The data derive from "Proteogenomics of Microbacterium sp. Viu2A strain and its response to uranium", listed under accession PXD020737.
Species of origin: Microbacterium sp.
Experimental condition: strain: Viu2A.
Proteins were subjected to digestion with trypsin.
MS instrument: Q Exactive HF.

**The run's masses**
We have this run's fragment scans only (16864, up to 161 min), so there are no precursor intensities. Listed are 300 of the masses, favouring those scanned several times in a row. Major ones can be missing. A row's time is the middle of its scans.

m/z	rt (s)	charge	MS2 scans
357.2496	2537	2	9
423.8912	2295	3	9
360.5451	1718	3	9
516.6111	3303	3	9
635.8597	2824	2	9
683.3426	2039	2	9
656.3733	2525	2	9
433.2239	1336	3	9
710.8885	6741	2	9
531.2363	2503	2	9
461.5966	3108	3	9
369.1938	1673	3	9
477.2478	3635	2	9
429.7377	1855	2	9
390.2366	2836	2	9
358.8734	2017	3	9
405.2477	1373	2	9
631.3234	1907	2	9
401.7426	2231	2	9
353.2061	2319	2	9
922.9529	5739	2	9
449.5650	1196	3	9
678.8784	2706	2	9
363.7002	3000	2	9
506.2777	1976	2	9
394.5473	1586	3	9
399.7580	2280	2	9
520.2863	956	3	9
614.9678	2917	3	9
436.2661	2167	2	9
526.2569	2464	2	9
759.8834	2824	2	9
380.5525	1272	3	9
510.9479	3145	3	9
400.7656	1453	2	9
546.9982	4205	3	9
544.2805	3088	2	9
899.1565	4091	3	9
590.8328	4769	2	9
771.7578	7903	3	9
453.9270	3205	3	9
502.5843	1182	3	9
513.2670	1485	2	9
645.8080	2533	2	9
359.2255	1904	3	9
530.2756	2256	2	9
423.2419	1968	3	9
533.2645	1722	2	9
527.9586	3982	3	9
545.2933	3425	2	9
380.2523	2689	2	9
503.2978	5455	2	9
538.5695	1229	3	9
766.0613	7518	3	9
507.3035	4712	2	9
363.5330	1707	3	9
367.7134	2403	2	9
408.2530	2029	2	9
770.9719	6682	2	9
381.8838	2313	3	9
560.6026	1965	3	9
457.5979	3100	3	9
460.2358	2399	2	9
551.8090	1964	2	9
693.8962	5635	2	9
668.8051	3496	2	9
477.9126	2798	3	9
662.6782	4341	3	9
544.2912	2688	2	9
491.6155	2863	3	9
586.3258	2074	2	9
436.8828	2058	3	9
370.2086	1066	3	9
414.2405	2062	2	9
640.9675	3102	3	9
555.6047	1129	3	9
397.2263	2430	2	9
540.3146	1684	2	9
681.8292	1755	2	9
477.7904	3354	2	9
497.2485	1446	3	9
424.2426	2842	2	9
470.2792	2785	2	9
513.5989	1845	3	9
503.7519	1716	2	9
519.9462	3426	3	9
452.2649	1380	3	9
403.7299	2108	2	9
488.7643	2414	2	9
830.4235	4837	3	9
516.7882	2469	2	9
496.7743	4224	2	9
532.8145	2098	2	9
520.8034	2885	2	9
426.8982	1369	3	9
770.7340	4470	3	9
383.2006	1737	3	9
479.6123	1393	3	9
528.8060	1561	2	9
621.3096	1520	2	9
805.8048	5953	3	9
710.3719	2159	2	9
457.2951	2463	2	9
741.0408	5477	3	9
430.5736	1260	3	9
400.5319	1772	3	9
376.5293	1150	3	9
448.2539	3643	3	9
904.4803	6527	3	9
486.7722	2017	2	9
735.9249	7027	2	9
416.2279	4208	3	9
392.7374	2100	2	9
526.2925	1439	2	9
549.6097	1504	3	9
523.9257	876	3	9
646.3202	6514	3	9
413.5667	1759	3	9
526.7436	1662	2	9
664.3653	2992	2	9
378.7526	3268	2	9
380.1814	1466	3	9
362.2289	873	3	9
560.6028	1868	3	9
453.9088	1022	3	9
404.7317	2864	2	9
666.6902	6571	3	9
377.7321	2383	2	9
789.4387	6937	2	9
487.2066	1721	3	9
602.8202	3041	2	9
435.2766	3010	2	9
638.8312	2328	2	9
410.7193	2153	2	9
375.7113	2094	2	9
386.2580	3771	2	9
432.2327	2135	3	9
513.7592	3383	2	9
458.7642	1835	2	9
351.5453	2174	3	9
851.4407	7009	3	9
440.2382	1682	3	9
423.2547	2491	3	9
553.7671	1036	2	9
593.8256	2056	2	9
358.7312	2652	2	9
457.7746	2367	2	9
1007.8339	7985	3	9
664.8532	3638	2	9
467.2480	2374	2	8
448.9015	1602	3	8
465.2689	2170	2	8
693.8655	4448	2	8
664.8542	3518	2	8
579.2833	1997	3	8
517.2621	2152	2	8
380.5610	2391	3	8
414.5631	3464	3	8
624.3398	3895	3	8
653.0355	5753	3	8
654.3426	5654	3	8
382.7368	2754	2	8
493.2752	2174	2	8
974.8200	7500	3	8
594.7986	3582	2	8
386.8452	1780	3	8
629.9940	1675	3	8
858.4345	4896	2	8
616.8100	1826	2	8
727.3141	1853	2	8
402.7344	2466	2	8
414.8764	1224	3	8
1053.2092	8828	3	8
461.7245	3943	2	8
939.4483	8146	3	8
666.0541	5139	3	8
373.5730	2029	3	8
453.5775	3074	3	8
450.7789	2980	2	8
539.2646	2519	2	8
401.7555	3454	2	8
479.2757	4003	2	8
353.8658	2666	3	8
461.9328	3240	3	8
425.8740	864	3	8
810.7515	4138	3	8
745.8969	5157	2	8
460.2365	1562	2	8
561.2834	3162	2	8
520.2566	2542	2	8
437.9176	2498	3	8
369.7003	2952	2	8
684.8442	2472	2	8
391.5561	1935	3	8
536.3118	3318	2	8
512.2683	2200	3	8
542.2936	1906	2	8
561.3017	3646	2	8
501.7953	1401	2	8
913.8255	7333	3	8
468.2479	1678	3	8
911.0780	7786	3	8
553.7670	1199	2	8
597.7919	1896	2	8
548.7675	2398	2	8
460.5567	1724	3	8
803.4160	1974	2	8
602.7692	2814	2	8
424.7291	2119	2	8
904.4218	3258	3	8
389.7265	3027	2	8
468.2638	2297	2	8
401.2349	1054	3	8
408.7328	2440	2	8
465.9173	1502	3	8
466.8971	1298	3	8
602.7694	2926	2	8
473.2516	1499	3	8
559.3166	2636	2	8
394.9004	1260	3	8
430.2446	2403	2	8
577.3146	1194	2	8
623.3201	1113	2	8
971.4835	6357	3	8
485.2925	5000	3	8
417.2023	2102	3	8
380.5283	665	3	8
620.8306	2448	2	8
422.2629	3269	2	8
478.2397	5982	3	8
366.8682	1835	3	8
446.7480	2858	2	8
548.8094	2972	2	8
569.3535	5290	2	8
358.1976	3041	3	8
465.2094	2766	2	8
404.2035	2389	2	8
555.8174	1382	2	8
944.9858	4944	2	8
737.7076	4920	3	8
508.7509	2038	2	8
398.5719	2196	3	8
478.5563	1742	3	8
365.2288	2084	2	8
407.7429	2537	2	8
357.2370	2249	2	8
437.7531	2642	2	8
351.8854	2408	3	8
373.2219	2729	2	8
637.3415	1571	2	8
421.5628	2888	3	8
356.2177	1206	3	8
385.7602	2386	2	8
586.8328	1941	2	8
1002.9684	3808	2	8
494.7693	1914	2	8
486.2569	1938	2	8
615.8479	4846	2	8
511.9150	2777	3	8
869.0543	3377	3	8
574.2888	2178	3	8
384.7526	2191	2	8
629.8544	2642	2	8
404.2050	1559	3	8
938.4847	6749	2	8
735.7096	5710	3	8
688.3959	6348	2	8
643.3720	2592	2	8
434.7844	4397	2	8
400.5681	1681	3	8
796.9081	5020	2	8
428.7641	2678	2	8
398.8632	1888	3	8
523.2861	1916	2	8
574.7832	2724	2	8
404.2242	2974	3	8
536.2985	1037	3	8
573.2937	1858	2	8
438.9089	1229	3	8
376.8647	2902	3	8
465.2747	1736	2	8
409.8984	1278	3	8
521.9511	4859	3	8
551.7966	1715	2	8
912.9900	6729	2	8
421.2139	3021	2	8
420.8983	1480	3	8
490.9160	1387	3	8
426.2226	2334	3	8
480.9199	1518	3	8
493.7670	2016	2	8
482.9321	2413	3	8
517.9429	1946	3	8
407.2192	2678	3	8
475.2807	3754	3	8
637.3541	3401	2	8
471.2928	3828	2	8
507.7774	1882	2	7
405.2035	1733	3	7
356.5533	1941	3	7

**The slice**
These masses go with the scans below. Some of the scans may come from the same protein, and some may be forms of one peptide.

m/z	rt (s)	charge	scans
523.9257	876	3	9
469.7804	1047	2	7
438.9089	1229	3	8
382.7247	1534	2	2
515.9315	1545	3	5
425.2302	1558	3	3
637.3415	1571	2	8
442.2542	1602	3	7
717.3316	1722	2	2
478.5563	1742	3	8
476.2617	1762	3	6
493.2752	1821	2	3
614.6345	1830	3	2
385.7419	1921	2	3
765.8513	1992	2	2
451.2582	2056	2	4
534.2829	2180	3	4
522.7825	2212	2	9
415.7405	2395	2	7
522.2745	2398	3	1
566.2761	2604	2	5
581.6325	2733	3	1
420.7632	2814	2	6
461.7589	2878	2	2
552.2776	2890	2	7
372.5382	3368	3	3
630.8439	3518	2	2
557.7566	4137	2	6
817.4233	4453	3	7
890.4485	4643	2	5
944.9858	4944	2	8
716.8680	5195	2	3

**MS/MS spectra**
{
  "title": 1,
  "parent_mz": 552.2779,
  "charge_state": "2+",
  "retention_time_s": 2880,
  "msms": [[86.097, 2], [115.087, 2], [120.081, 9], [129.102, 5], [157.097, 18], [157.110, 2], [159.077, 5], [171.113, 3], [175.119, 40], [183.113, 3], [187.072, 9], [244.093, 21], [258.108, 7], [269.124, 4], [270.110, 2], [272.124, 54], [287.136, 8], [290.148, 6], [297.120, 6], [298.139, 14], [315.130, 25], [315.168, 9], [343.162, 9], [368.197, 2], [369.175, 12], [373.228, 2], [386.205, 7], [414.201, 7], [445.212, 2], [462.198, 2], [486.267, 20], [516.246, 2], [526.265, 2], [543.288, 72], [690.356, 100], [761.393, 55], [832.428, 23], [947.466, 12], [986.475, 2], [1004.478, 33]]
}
Best hit: VGDAAFGPVDR - 0.99
Protein: Argininosuccinate synthase (argG, A0ACD4B6H0, Microbacterium maritypicum)
Fragment annotation: imm. F 120.081 | a2 129.102 | b2 157.097 | y1-H2O 157.110 | internal DA-CO 159.077 | y1 175.119 | internal DA 187.072 | internal GDA 244.093 | internal DAA 258.108 | b3 272.124 | y2 290.148 | internal GDAA 315.130 | a4 315.168 | b4 343.162 | internal GPVD 369.175 | a5 386.205 | b5 414.201 | y4 486.267 | y5-NH3 526.265 | y5 543.288 | y6 690.356 | y7 761.393 | y8 832.428 | y9 947.466 | y10-H2O 986.475 | y10 1004.478

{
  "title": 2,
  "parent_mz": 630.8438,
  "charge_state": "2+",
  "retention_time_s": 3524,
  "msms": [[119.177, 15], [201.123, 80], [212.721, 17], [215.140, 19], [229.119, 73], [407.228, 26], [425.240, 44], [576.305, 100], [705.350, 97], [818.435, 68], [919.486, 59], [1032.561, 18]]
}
Best hit: EVLTIEGSVASR - 0.90
Protein: Argininosuccinate lyase (argH, A0A4Y4B697, Microbacterium maritypicum)
Fragment annotation: a2 201.123 | internal LT 215.140 | b2 229.119 | b4-H2O 425.240 | y6 576.305 | y7 705.350 | y8 818.435 | y9 919.486 | y10 1032.561

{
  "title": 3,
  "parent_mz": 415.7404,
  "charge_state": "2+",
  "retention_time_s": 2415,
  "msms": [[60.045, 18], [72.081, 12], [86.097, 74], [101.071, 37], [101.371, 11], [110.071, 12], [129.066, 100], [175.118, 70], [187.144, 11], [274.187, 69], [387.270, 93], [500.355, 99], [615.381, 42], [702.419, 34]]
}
Best hit: AGSDLLVR - 0.99
Protein: dTDP-glucose 4,6-dehydratase (rfbB, A0AAJ5V9M6, Microbacterium maritypicum)
Fragment annotation: imm. S 60.045 | imm. V 72.081 | imm. L/I 86.097 | a2 101.071 | b2 129.066 | y1 175.118 | y2 274.187 | y3 387.270 | y4 500.355 | y5 615.381 | y6 702.419

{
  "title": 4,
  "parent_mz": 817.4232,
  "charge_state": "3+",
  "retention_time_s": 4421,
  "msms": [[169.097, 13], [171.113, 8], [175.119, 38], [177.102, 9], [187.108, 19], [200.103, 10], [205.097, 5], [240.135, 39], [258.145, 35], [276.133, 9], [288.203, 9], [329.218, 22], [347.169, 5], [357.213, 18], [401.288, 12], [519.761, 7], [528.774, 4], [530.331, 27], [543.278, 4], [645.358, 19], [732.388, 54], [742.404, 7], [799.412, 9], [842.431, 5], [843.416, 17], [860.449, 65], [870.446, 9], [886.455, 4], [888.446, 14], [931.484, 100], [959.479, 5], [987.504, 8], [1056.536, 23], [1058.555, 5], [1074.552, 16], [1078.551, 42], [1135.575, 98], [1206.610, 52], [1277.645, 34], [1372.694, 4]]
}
Best hit: VSAVADKAGSTSVAAGFAQSDELIR - 0.99
Protein: DNA starvation/stationary phase protection protein (NMQ05_09340, A0ACD4B1F5, Microbacterium maritypicum)
Fragment annotation: b2-H2O 169.097 | internal AV 171.113 | y1 175.119 | internal GF-CO 177.102 | b2 187.108 | internal AQ 200.103 | internal GF 205.097 | b3-H2O 240.135 | b3 258.145 | internal AGF 276.133 | y2 288.203 | a4 329.218 | internal FAQ 347.169 | b4 357.213 | y3 401.288 | b12-H2O(2+) 528.774 | y4 530.331 | b6 543.278 | y5 645.358 | y6 732.388 | b8 742.404 | y7-H2O 842.431 | y7-NH3 843.416 | y7 860.449 | b10 886.455 | y8 931.484 | b11 987.504 | b12-H2O 1056.536 | b12 1074.552 | y9 1078.551 | y10 1135.575 | y11 1206.610 | y12 1277.645 | b16 1372.694

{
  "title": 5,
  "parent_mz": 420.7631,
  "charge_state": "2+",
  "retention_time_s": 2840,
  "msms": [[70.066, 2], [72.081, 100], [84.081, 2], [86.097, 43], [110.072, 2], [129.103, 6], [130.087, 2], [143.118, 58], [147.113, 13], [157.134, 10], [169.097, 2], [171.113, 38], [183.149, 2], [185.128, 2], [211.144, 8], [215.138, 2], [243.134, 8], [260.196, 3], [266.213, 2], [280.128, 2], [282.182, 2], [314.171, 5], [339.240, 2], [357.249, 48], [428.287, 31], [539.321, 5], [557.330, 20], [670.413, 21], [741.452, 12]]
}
Best hit: VAIEAPLK - 0.99
Protein: Chaperonin GroEL (groL, A0ACD4B3T3, Microbacterium maritypicum)
Fragment annotation: imm. P 70.066 | imm. V 72.081 | imm. K-NH3 84.081 | imm. L/I 86.097 | y1-H2O 129.103 | y1-NH3 130.087 | a2 143.118 | y1 147.113 | internal AI-CO 157.134 | internal AP 169.097 | b2 171.113 | internal PL-CO 183.149 | internal AI 185.128 | internal PL 211.144 | internal IE-CO 215.138 | internal IE 243.134 | y2 260.196 | internal APL 282.182 | internal AIE 314.171 | y3-H2O 339.240 | y3 357.249 | y4 428.287 | y5-H2O 539.321 | y5 557.330 | y6 670.413 | y7 741.452

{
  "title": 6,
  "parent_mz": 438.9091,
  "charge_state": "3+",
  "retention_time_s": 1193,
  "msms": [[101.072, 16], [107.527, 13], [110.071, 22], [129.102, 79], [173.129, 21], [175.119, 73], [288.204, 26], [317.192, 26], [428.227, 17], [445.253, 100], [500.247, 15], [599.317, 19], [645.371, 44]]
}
Best hit: GGEKQVASIQAAR - 0.99
Protein: 50S ribosomal protein L9 (rplI, A0ACD4B6M7, Microbacterium maritypicum)
Fragment annotation: imm. Q 101.072 | y1 175.119 | y3 317.192 | y4-NH3 428.227 | y4 445.253 | b5 500.247 | b6 599.317 | y6 645.371

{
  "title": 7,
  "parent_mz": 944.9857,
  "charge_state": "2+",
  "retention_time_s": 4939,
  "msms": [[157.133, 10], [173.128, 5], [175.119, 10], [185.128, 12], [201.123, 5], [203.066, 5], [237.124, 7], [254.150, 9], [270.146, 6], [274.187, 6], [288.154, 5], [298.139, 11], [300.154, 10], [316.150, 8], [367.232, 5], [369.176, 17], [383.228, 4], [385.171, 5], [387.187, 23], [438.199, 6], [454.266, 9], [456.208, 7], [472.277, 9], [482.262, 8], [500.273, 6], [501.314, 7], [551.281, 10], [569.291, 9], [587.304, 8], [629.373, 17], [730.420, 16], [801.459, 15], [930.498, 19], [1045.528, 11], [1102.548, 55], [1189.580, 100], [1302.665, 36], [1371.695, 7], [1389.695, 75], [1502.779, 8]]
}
Best hit: ALDSLSLSGDEATGANIVR - 0.99
Protein: Chaperonin GroEL (groL, A0ACD4B3T3, Microbacterium maritypicum)
Fragment annotation: a2 157.133 | internal SL-CO 173.128 | y1 175.119 | b2 185.128 | internal SL 201.123 | internal DS 203.066 | internal SLS-H2O 270.146 | y2 274.187 | internal SLS 288.154 | internal LDS-H2O 298.139 | b3 300.154 | internal LDS 316.150 | b4-H2O 369.176 | b4 387.187 | a5 472.277 | b5-H2O 482.262 | b5 500.273 | y4 501.314 | b6-H2O 569.291 | b6 587.304 | y6 629.373 | y7 730.420 | y8 801.459 | y9 930.498 | y10 1045.528 | y11 1102.548 | y12 1189.580 | y13 1302.665 | y14-H2O 1371.695 | y14 1389.695 | y15 1502.779

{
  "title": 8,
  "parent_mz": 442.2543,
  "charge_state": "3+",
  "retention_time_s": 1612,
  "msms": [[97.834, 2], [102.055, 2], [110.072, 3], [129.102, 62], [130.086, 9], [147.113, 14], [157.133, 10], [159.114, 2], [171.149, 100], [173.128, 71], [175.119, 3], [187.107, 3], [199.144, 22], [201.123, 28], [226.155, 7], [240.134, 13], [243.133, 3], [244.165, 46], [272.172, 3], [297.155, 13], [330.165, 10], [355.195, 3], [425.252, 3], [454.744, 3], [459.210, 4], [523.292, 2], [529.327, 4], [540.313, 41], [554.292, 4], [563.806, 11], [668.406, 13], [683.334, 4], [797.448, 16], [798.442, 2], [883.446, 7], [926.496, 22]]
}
Best hit: VVSLEEKPAQPK - 0.99
Protein: Glucose-1-phosphate thymidylyltransferase RfbA (rfbA, A0ACD4B2Y3, Microbacterium maritypicum)
Fragment annotation: imm. E 102.055 | y1-H2O 129.102 | y1-NH3 130.086 | y1 147.113 | internal VS-CO 159.114 | a2 171.149 | internal SL-CO 173.128 | internal VS 187.107 | b2 199.144 | internal SL 201.123 | y2-H2O 226.155 | internal LE 243.133 | y2 244.165 | internal PAQ 297.155 | internal SLE 330.165 | y3-NH3 355.195 | y4-H2O 425.252 | y8-H2O(2+) 454.744 | internal SLEE 459.210 | y5-NH3 523.292 | y5 540.313 | y10(2+) 563.806 | y6 668.406 | y7 797.448 | y8 926.496

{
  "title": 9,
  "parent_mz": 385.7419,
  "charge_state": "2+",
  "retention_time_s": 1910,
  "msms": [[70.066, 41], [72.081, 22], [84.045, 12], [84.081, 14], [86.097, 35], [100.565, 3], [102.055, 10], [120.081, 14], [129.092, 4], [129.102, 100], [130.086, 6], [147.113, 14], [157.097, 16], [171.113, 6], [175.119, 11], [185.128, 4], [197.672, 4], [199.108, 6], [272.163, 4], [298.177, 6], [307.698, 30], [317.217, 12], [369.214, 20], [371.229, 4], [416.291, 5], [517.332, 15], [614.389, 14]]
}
Best hit: GVPTVAVK - 0.99
Protein: [acyl-carrier-protein] S-malonyltransferase (MLI01_20040, A0A4Y4B8K9, Microbacterium maritypicum)
Fragment annotation: imm. P 70.066 | imm. V 72.081 | imm. K-NH3 84.081 | a2 129.102 | y1-NH3 130.086 | y1 147.113 | b2 157.097 | internal VA 171.113 | internal PT 199.108 | internal VPT 298.177 | y6(2+) 307.698 | y3 317.217 | internal PTVA 369.214 | internal TVAV 371.229 | y4 416.291 | y5 517.332 | y6 614.389

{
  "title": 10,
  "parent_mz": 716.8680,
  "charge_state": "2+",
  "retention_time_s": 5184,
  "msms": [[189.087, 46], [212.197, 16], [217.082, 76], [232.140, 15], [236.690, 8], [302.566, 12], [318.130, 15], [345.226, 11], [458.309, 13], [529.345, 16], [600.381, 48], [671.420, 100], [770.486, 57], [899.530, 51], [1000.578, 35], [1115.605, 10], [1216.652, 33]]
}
Best hit: SETDTEVAAALLGR - 0.85; SETDTEVAAALIGR - 0.10
Protein: Glutamine--fructose-6-phosphate aminotransferase [isomerizing] (glmS, A0AAD3ZYG9, Microbacterium maritypicum)
Fragment annotation (top candidate): a2 189.087 | b2 217.082 | y2 232.140 | b3 318.130 | y3 345.226 | y4 458.309 | y5 529.345 | y6 600.381 | y7 671.420 | y8 770.486 | y9 899.530 | y10 1000.578 | y11 1115.605 | y12 1216.652

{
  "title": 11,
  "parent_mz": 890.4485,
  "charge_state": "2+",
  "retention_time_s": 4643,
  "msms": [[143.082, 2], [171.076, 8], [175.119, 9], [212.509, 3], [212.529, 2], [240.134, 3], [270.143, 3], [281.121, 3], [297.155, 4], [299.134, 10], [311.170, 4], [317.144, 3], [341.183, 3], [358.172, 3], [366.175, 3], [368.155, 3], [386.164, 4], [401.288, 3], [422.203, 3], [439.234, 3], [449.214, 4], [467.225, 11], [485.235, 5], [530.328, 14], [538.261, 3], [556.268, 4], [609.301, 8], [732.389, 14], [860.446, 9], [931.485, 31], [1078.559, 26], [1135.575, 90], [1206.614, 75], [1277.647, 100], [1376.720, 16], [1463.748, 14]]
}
Compared with scan 4, this peptide measures about 670.37 Da lighter. The peaks in common include that scan's y4, y6, y7, y8, y9, y10, y11 and y12. Moved by the same mass: scan 4's b11 to 317.144 (b4 here).
Best hit: AGSTSVAAGFAQSDELIR - 0.99
Protein: DNA starvation/stationary phase protection protein (NMQ05_09340, A0ACD4B1F5, Microbacterium maritypicum)
Fragment annotation: internal AA 143.082 | y1 175.119 | b4-H2O 299.134 | b4 317.144 | b5-H2O 386.164 | y3 401.288 | b6-H2O 485.235 | y4 530.328 | b7-H2O 556.268 | y6 732.389 | y7 860.446 | y8 931.485 | y9 1078.559 | y10 1135.575 | y11 1206.614 | y12 1277.647 | y13 1376.720 | y14 1463.748

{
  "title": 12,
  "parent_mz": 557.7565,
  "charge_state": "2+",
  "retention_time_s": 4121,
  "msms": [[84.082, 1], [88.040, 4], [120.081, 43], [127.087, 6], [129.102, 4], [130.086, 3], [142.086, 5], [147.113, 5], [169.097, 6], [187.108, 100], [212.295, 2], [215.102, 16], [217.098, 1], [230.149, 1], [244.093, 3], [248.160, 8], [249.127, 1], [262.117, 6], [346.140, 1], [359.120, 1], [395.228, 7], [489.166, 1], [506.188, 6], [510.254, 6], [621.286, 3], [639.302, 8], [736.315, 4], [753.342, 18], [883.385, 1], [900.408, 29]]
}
Best hit: DVFNEDFTK - 0.99
Protein: Ribonuclease E (F6W70_09845, A0AAD3X5V5, Microbacterium maritypicum)
Fragment annotation: imm. K-NH3 84.082 | a1 88.040 | imm. F 120.081 | y1-H2O 129.102 | y1-NH3 130.086 | y1 147.113 | a2 187.108 | b2 215.102 | y2-H2O 230.149 | internal NE 244.093 | y2 248.160 | internal FN 262.117 | internal NED 359.120 | y3 395.228 | internal FNED 506.188 | y4 510.254 | y5-H2O 621.286 | y5 639.302 | y6-NH3 736.315 | y6 753.342 | y7-NH3 883.385 | y7 900.408

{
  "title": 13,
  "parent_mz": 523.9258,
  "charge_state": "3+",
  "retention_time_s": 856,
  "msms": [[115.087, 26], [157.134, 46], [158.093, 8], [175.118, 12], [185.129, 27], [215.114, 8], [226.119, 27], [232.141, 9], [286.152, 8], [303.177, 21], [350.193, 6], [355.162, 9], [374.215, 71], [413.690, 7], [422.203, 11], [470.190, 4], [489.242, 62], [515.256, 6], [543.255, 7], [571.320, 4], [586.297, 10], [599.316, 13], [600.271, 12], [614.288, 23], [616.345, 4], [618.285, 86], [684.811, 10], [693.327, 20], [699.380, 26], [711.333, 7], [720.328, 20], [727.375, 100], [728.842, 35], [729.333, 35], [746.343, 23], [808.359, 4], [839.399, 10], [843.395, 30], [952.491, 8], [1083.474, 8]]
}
Best hit: IAEREQPQEDAAGR - 0.99
Protein: Ribonuclease E (F6W70_09845, A0AAD3X5V5, Microbacterium maritypicum)
Fragment annotation: a2 157.134 | y1-NH3 158.093 | y1 175.118 | b2 185.129 | y2-NH3 215.114 | internal QP 226.119 | y2 232.141 | y3-NH3 286.152 | y3 303.177 | internal EQP 355.162 | y4 374.215 | y8-NH3(2+) 413.690 | y8(2+) 422.203 | internal PQED 470.190 | y5 489.242 | internal EREQ 543.255 | a5 571.320 | b5 599.316 | y6-H2O 600.271 | y6 618.285 | y12-NH3(2+) 684.811 | y12(2+) 693.327 | a6 699.380 | y13-NH3(2+) 720.328 | b6 727.375 | y13(2+) 728.842 | y7 746.343 | y8 843.395 | b8 952.491 | y10-NH3 1083.474

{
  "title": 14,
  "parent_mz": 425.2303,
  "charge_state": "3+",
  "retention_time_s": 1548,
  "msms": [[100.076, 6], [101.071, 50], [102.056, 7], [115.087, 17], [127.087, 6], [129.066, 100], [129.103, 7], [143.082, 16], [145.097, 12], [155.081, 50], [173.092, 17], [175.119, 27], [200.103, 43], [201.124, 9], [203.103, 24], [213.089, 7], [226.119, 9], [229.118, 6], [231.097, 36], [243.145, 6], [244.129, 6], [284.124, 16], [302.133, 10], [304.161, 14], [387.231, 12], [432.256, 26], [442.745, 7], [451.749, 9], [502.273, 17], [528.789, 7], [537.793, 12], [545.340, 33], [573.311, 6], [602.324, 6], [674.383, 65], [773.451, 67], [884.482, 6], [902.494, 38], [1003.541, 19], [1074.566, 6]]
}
Best hit: AGAATEVELKER - 0.99
Protein: Chaperonin GroEL (groL, A0ACD4B3T3, Microbacterium maritypicum)
Fragment annotation: a2 101.071 | imm. E 102.056 | internal AA-CO 115.087 | b2 129.066 | internal AA 143.082 | internal AT-CO 145.097 | internal AT-H2O 155.081 | internal AT 173.092 | y1 175.119 | b3 200.103 | internal EV-CO 201.124 | internal TE-CO 203.103 | internal TE-H2O 213.089 | internal AAT-H2O 226.119 | internal EV 229.118 | internal TE 231.097 | internal AAT 244.129 | internal ATE-H2O 284.124 | internal ATE 302.133 | y2 304.161 | y6(2+) 387.231 | y3 432.256 | y7-H2O(2+) 442.745 | y7(2+) 451.749 | y8(2+) 502.273 | y9-H2O(2+) 528.789 | y9(2+) 537.793 | y4 545.340 | y10(2+) 573.311 | y5 674.383 | y6 773.451 | y7-H2O 884.482 | y7 902.494 | y8 1003.541

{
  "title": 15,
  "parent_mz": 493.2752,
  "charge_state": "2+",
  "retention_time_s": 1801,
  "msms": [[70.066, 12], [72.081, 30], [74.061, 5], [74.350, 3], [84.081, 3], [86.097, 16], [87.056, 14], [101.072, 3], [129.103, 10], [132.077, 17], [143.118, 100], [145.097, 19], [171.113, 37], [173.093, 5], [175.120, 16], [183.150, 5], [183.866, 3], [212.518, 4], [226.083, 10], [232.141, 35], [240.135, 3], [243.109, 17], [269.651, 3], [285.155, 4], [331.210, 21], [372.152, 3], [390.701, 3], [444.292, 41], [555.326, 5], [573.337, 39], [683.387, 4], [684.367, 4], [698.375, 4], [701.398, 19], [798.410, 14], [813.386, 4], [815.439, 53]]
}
Best hit: AVNQELVGR - 0.99
Protein: UPF0336 protein F6W70_03100 (F6W70_03100, A0AAD3X3A7, Microbacterium maritypicum)
Fragment annotation: imm. V 72.081 | imm. L/I 86.097 | imm. N 87.056 | imm. Q 101.072 | a2 143.118 | b2 171.113 | y1 175.120 | y2 232.141 | internal NQ 243.109 | b3 285.155 | y3 331.210 | internal NQE 372.152 | y4 444.292 | y5-H2O 555.326 | y5 573.337 | y6-H2O 683.387 | y6-NH3 684.367 | y6 701.398 | y7-NH3 798.410 | y7 815.439

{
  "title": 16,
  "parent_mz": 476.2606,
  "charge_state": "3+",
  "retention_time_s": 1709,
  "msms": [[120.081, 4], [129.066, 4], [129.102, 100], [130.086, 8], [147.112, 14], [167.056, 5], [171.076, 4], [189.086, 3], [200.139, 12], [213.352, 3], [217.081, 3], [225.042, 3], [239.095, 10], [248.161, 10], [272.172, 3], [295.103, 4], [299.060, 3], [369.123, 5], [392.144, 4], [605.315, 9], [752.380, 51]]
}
Best hit: no reliable match

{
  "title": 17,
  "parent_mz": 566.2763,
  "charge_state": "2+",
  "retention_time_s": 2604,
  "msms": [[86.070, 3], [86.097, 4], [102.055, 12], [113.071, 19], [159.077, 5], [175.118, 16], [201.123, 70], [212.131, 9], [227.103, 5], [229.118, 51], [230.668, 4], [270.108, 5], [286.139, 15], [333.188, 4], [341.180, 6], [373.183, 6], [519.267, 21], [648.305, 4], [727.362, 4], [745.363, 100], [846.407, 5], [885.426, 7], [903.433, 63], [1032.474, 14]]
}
Best hit: VEGTPEWASR - 0.99
Protein: DNA-directed RNA polymerase subunit beta (rpoB, A0AAD3X169, Microbacterium maritypicum)
Fragment annotation: imm. E 102.055 | internal GT 159.077 | y1 175.118 | a2 201.123 | internal PE 227.103 | b2 229.118 | b3 286.139 | y3 333.188 | y6(2+) 373.183 | y4 519.267 | y5 648.305 | y6 745.363 | y7 846.407 | y8-H2O 885.426 | y8 903.433 | y9 1032.474

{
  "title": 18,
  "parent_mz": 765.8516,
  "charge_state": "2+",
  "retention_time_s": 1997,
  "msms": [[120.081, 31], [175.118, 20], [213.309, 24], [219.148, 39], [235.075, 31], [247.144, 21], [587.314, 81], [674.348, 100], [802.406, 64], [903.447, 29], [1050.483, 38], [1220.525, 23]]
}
Best hit: FVSM[+15.9949]M[+15.9949]TQSPESVR - 0.99
Protein: F0F1 ATP synthase subunit gamma (NMQ05_10725, A0ACD4B256, Microbacterium maritypicum)
Fragment annotation: imm. F 120.081 | y1 175.118 | a2 219.148 | internal SM[+15.9949] 235.075 | b2 247.144 | y5 587.314 | y6 674.348 | y7 802.406 | y8 903.447 | y9 1050.483

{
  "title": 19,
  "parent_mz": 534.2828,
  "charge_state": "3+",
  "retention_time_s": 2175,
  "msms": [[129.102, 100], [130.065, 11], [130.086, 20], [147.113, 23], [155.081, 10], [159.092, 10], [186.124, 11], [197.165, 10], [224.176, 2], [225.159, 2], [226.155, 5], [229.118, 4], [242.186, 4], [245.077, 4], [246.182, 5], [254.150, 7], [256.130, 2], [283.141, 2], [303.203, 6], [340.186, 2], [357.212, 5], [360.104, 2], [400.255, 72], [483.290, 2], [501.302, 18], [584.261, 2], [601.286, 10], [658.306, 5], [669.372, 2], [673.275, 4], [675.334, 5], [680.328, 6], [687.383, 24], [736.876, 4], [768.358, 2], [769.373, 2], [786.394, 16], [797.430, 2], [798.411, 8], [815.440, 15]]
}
Best hit: KLDEDGKQWTPGVK - 0.99
Protein: L-glutamate gamma-semialdehyde dehydrogenase (F6W70_01005, A0AAD3ZZ11, Microbacterium maritypicum)
Fragment annotation: y1-H2O 129.102 | y1-NH3 130.086 | y1 147.113 | internal PG 155.081 | imm. W 159.092 | internal GK 186.124 | b2-H2O 224.176 | b2-NH3 225.159 | internal LD 229.118 | b2 242.186 | internal DE 245.077 | y2 246.182 | internal PGV 254.150 | internal TPG 256.130 | y3 303.203 | b3-NH3 340.186 | b3 357.212 | internal DED 360.104 | y4 400.255 | y5-H2O 483.290 | y5 501.302 | b5-NH3 584.261 | b5 601.286 | b6 658.306 | y6-H2O 669.372 | y12(2+) 680.328 | y6 687.383 | y13(2+) 736.876 | b7-NH3 769.373 | b7 786.394 | y7-H2O 797.430 | y7-NH3 798.411 | y7 815.440

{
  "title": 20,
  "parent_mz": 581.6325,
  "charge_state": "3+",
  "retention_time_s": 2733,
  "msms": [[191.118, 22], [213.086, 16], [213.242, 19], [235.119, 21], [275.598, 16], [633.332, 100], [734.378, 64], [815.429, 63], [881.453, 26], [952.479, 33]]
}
Best hit: HPDVDKVAFTGSTGVGR - 0.90
Protein: Aldehyde dehydrogenase family protein (NMQ05_07535, A0ACD4BA85, Microbacterium maritypicum)
Fragment annotation: internal PD 213.086 | b2 235.119 | y7 633.332 | y8 734.378 | y9 881.453 | y10 952.479

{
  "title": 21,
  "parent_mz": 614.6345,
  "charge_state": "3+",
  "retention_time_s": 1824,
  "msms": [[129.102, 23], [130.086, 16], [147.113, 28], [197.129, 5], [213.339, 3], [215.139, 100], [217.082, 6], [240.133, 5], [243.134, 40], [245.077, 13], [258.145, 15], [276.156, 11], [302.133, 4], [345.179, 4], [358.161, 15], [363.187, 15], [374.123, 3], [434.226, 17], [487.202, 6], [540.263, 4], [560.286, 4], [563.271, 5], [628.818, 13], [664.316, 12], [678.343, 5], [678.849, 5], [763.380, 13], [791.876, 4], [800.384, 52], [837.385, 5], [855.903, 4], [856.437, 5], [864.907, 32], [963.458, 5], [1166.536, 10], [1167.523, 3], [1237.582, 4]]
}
Best hit: LEDEVHRAEVTEASEK - 0.99
Protein: Trigger factor (tig, A0A4Y4B2X6, Microbacterium maritypicum)
Fragment annotation: y1-H2O 129.102 | y1-NH3 130.086 | y1 147.113 | a2 215.139 | internal SE 217.082 | b2 243.134 | internal ED 245.077 | y2-H2O 258.145 | y2 276.156 | internal TEA 302.133 | y3-H2O 345.179 | b3 358.161 | y3 363.187 | internal EDE 374.123 | y4 434.226 | b4 487.202 | b9(2+) 540.263 | y10(2+) 560.286 | y5 563.271 | y11(2+) 628.818 | y6 664.316 | y12(2+) 678.343 | y12(2+) 13C 678.849 | y7 763.380 | y14-NH3(2+) 791.876 | y14(2+) 800.384 | y15-H2O(2+) 855.903 | y15(2+) 864.907 | y9 963.458

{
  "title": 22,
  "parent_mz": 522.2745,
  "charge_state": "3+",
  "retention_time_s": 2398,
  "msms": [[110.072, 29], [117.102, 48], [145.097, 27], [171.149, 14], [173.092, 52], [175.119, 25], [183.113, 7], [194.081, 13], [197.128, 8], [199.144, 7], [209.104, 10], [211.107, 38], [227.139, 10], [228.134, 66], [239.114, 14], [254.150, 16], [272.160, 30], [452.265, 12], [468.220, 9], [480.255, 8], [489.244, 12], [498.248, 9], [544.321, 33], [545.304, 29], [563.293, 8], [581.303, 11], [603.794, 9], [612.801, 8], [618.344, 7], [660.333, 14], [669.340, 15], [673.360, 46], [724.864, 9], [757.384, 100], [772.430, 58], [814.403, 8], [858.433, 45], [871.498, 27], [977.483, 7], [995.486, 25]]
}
Best hit: VQLSAAHTPDQIER - 0.99
Protein: 2-amino-3-ketobutyrate coenzyme A ligase (kbl, A0AAD3X5W5, Microbacterium maritypicum)
Fragment annotation: imm. H 110.072 | y1 175.119 | internal AH 209.104 | b2-NH3 211.107 | b2 228.134 | internal HT 239.114 | y8-H2O(2+) 489.244 | y8(2+) 498.248 | y4 545.304 | y11-H2O(2+) 603.794 | y11(2+) 612.801 | y5 660.333 | y12(2+) 669.340 | y13-NH3(2+) 724.864 | y6 757.384 | y7 858.433 | y8-H2O 977.483 | y8 995.486
Likely interfering peptide: TAVVEGLAQR [z=2] - b2 173.092 | b3 272.160 | y5 544.321 | y6 673.360 | y7 772.430 | y8 871.498

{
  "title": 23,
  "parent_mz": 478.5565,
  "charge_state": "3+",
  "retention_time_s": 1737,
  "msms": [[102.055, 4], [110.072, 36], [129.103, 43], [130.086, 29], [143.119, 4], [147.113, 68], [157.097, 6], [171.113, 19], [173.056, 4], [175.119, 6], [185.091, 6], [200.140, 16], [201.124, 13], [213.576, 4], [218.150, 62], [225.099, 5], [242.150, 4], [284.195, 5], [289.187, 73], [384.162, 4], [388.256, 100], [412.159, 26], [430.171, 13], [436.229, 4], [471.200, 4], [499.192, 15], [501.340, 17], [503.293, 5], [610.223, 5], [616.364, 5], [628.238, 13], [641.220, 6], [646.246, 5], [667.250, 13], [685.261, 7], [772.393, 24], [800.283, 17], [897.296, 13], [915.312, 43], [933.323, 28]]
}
Best hit: EYHSEGDDIVAAK - 0.99
Protein: Triosephosphate isomerase (tpiA, A0AAD3X5J3, Microbacterium maritypicum)
Fragment annotation: a1 102.055 | imm. H 110.072 | y1-H2O 129.103 | y1-NH3 130.086 | internal VA-CO 143.119 | y1 147.113 | internal VA 171.113 | internal GD 173.056 | y2-H2O 200.140 | y2-NH3 201.124 | y2 218.150 | internal HS 225.099 | internal VAA 242.150 | internal IVA 284.195 | y3 289.187 | y4 388.256 | b3-H2O 412.159 | b3 430.171 | b4-H2O 499.192 | y5 501.340 | y6 616.364 | b5-H2O 628.238 | b5 646.246 | b6-H2O 685.261 | b7-H2O 800.283 | b8-H2O 915.312 | b8 933.323

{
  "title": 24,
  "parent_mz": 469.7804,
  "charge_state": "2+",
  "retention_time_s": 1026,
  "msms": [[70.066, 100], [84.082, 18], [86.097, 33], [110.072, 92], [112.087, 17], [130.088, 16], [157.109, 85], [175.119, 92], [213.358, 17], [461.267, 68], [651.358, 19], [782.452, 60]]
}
Best hit: RPAPASALR - 0.90
Protein: Aspartate--tRNA ligase (aspS, A0ACD4B8C9, Microbacterium maritypicum)
Fragment annotation: imm. P 70.066 | imm. L/I 86.097 | imm. R-NH3 112.087 | y1-H2O 157.109 | y1 175.119 | precursor-NH3(2+) 461.267 | b7 651.358 | y8 782.452

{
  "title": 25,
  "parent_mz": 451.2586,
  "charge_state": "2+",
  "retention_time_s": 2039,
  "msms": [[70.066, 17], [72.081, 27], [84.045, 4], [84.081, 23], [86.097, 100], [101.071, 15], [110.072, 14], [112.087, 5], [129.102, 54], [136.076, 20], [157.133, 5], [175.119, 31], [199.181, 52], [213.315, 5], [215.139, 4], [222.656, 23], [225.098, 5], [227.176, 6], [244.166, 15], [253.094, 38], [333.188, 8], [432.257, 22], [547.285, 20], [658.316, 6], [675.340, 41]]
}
Best hit: LLQDVASR - 0.99
Protein: Hypothetical MoxR-like ATPase (MLI01_00740, A0A4Y4B2X2, Microbacterium maritypicum)
Fragment annotation: imm. V 72.081 | imm. Q-NH3 84.045 | imm. L/I 86.097 | imm. Q 101.071 | imm. R-NH3 112.087 | y1 175.119 | a2 199.181 | b2 227.176 | y3 333.188 | y4 432.257 | y5 547.285 | y6-NH3 658.316 | y6 675.340

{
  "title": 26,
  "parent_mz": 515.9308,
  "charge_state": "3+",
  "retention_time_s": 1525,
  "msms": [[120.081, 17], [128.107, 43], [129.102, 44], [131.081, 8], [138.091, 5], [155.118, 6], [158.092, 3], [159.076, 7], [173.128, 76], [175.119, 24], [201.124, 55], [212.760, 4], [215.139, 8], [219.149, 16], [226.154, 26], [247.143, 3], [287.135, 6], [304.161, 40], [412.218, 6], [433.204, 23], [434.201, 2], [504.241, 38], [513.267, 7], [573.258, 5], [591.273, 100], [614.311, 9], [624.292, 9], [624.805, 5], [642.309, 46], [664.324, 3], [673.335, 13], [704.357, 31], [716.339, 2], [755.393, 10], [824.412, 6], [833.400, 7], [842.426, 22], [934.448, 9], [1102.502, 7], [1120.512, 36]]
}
Best hit: VTPKGETELSAEER - 0.99
Protein: DNA-directed RNA polymerase subunit beta (rpoB, A0AAD3X169, Microbacterium maritypicum)
Fragment annotation: internal SA-CO 131.081 | y1-NH3 158.092 | internal SA 159.076 | a2 173.128 | y1 175.119 | b2 201.124 | internal PK 226.154 | y2-NH3 287.135 | y2 304.161 | internal PKGE 412.218 | y3 433.204 | y4 504.241 | internal PKGET 513.267 | y5-H2O 573.258 | y5 591.273 | y11(2+) 624.805 | internal PKGETE 642.309 | y12-H2O(2+) 664.324 | y12(2+) 673.335 | y6 704.357 | b8-H2O 824.412 | y7 833.400 | b8 842.426 | y8 934.448 | y10-H2O 1102.502 | y10 1120.512

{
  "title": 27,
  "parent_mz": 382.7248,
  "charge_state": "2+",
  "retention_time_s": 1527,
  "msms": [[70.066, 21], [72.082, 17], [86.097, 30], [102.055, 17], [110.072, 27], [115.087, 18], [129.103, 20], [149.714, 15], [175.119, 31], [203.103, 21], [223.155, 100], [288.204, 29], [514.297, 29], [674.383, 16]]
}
Best hit: KFLSGGR - 0.45
Protein: Sugar ABC transporter permease (NS220_09790, A0A147EWZ1, Microbacterium testaceum), if the peptide is right
Fragment annotation: imm. L/I 86.097 | y1 175.119

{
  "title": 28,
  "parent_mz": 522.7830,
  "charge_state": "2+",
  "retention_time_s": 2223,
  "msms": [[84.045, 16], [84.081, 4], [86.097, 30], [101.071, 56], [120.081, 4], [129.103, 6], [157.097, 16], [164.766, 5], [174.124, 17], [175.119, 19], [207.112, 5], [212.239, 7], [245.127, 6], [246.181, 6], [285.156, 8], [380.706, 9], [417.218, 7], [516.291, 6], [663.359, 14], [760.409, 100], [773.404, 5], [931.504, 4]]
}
Best hit: VGQPFVNQR - 0.99
Protein: 30S ribosomal protein S2 (rpsB, A0ACD4B1K3, Microbacterium maritypicum)
Fragment annotation: imm. Q-NH3 84.045 | imm. Q 101.071 | imm. F 120.081 | a2 129.103 | b2 157.097 | y1 175.119 | internal PF 245.127 | b3 285.156 | y6(2+) 380.706 | y3 417.218 | y4 516.291 | y5 663.359 | y6 760.409

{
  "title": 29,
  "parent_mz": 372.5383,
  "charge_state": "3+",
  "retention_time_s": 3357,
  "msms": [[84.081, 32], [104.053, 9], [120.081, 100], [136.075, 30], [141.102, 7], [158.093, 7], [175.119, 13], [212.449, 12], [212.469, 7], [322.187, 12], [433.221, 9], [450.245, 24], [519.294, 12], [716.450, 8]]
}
Best hit: KAVGYFQFR - 0.99
Protein: F0F1 ATP synthase subunit gamma (NMQ05_10725, A0ACD4B256, Microbacterium maritypicum)
Fragment annotation: imm. K-NH3 84.081 | imm. F 120.081 | imm. Y 136.075 | b3-H2O(2+) 141.102 | y1-NH3 158.093 | y1 175.119 | y2 322.187 | y3-NH3 433.221 | y3 450.245 | b5 519.294

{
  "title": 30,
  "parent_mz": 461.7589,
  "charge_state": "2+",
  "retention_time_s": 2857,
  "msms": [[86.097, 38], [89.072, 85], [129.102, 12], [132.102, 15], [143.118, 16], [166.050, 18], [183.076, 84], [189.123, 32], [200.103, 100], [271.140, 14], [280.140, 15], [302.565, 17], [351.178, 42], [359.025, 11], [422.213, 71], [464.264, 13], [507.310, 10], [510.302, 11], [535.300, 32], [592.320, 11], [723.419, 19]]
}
Best hit: AQAAAHALGL - 0.99
Protein: Argininosuccinate lyase (argH, A0A4Y4B697, Microbacterium maritypicum)
Fragment annotation: imm. L/I 86.097 | y1 132.102 | b2-NH3 183.076 | y2 189.123 | b2 200.103 | b3 271.140 | internal AAH 280.140 | internal AAAH 351.178 | y5 510.302 | y8 723.419

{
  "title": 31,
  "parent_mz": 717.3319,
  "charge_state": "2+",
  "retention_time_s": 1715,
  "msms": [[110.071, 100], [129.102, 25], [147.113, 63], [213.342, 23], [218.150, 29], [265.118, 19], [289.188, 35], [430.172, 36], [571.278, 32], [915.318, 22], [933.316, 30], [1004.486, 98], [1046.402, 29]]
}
Same neutral mass as scan 23, in a different charge state and at about the same time. The peaks in common include that scan's b3, b8, y1, y2 and y3.
Best hit: EYHSEGDDIVAAK - 0.99
Protein: Triosephosphate isomerase (tpiA, A0AAD3X5J3, Microbacterium maritypicum)
Fragment annotation: imm. H 110.071 | y1-H2O 129.102 | y1 147.113 | y2 218.150 | a2 265.118 | y3 289.188 | b3 430.172 | y11(2+) 571.278 | b8-H2O 915.318 | b8 933.316 | y10 1004.486 | b9 1046.402

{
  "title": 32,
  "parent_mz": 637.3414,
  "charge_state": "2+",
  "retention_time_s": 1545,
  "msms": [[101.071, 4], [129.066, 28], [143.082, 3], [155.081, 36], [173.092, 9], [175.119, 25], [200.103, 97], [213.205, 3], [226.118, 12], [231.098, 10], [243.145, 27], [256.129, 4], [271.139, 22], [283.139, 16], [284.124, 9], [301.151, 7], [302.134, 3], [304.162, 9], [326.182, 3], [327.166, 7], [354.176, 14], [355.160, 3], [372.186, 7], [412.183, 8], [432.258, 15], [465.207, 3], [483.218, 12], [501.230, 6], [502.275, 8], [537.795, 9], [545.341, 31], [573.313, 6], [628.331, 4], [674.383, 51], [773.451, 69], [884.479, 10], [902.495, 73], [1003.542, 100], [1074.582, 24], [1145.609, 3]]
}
Same neutral mass as scan 14, in a different charge state and at about the same time. Recurring here: scan 14's y4, y5, y6, y7, y8, y8(2+), y9(2+) and y10(2+).
Best hit: AGAATEVELKER - 0.99
Protein: Chaperonin GroEL (groL, A0ACD4B3T3, Microbacterium maritypicum)
Fragment annotation: a2 101.071 | b2 129.066 | internal AA 143.082 | internal AT-H2O 155.081 | internal AT 173.092 | y1 175.119 | b3 200.103 | internal TE 231.098 | a4 243.145 | b4 271.139 | internal ATE-H2O 284.124 | internal GAAT 301.151 | internal ATE 302.134 | y2 304.162 | b5-H2O 354.176 | b5 372.186 | y3 432.258 | b6-H2O 483.218 | b6 501.230 | y8(2+) 502.275 | y9(2+) 537.795 | y4 545.341 | y10(2+) 573.313 | precursor-H2O(2+) 628.331 | y5 674.383 | y6 773.451 | y7-H2O 884.479 | y7 902.495 | y8 1003.542 | y9 1074.582 | y10 1145.609

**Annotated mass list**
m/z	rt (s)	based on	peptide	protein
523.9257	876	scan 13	IAEREQPQEDAAGR	Ribonuclease E (A0AAD3X5V5)
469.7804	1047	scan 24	RPAPASALR	aspS
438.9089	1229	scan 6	GGEKQVASIQAAR	rplI
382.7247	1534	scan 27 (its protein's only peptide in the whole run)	KFLSGGR (only a guess)	Sugar ABC transporter permease (A0A147EWZ1), if the peptide is right (rests on one peptide)
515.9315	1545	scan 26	VTPKGETELSAEER	rpoB
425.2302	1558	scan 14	AGAATEVELKER	groL
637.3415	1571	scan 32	AGAATEVELKER	groL
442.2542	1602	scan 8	VVSLEEKPAQPK	rfbA
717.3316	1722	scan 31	EYHSEGDDIVAAK	tpiA
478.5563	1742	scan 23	EYHSEGDDIVAAK	tpiA
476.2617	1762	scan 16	unassigned	-
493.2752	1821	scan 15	AVNQELVGR	UPF0336 protein F6W70_03100 (A0AAD3X3A7)
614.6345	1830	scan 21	LEDEVHRAEVTEASEK	tig
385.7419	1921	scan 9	GVPTVAVK	[acyl-carrier-protein] S-malonyltransferase (A0A4Y4B8K9)
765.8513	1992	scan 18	FVSM[+15.9949]M[+15.9949]TQSPESVR	F0F1 ATP synthase subunit gamma (A0ACD4B256)
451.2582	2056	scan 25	LLQDVASR	Hypothetical MoxR-like ATPase (A0A4Y4B2X2)
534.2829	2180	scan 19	KLDEDGKQWTPGVK	L-glutamate gamma-semialdehyde dehydrogenase (A0AAD3ZZ11)
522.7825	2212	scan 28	VGQPFVNQR	rpsB
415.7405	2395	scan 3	AGSDLLVR	rfbB
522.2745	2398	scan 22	VQLSAAHTPDQIER	kbl
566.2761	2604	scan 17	VEGTPEWASR	rpoB
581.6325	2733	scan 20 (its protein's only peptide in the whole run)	HPDVDKVAFTGSTGVGR	Aldehyde dehydrogenase family protein (A0ACD4BA85) (rests on one peptide)
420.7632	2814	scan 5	VAIEAPLK	groL
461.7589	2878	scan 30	AQAAAHALGL	argH
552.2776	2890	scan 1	VGDAAFGPVDR	argG
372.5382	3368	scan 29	KAVGYFQFR	F0F1 ATP synthase subunit gamma (A0ACD4B256)
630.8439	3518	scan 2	EVLTIEGSVASR	argH
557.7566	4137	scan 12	DVFNEDFTK	Ribonuclease E (A0AAD3X5V5)
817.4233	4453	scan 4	VSAVADKAGSTSVAAGFAQSDELIR	DNA starvation/stationary phase protection protein (A0ACD4B1F5)
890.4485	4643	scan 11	AGSTSVAAGFAQSDELIR	DNA starvation/stationary phase protection protein (A0ACD4B1F5)
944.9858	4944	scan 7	ALDSLSLSGDEATGANIVR	groL
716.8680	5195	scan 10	SETDTEVAAALLGR	glmS

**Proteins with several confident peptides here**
- Scans 2 and 30: 2 peptides of Argininosuccinate lyase (argH, A0A4Y4B697, Microbacterium maritypicum). These scans cover residues 434-445 and 467-476 of its 476 residues.
- Scans 4 and 11: 2 peptides of DNA starvation/stationary phase protection protein (NMQ05_09340, A0ACD4B1F5, Microbacterium maritypicum). These scans cover residues 86-110 of its 161 residues.
- Scans 5, 7, 14 and 32: 3 peptides of Chaperonin GroEL (groL, A0ACD4B3T3, Microbacterium maritypicum). These scans cover residues 379-390 and 424-450 of its 539 residues.
- Scans 12 and 13: 2 peptides of Ribonuclease E (F6W70_09845, A0AAD3X5V5, Microbacterium maritypicum). These scans cover residues 199-212 and 499-507 of its 864 residues.
- Scans 17 and 26: 2 peptides of DNA-directed RNA polymerase subunit beta (rpoB, A0AAD3X169, Microbacterium maritypicum). These scans cover residues 798-811 and 939-948 of its 1167 residues.
- Scans 18 and 29: 2 peptides of F0F1 ATP synthase subunit gamma (NMQ05_10725, A0ACD4B256, Microbacterium maritypicum). These scans cover residues 122-130 and 180-192 of its 298 residues.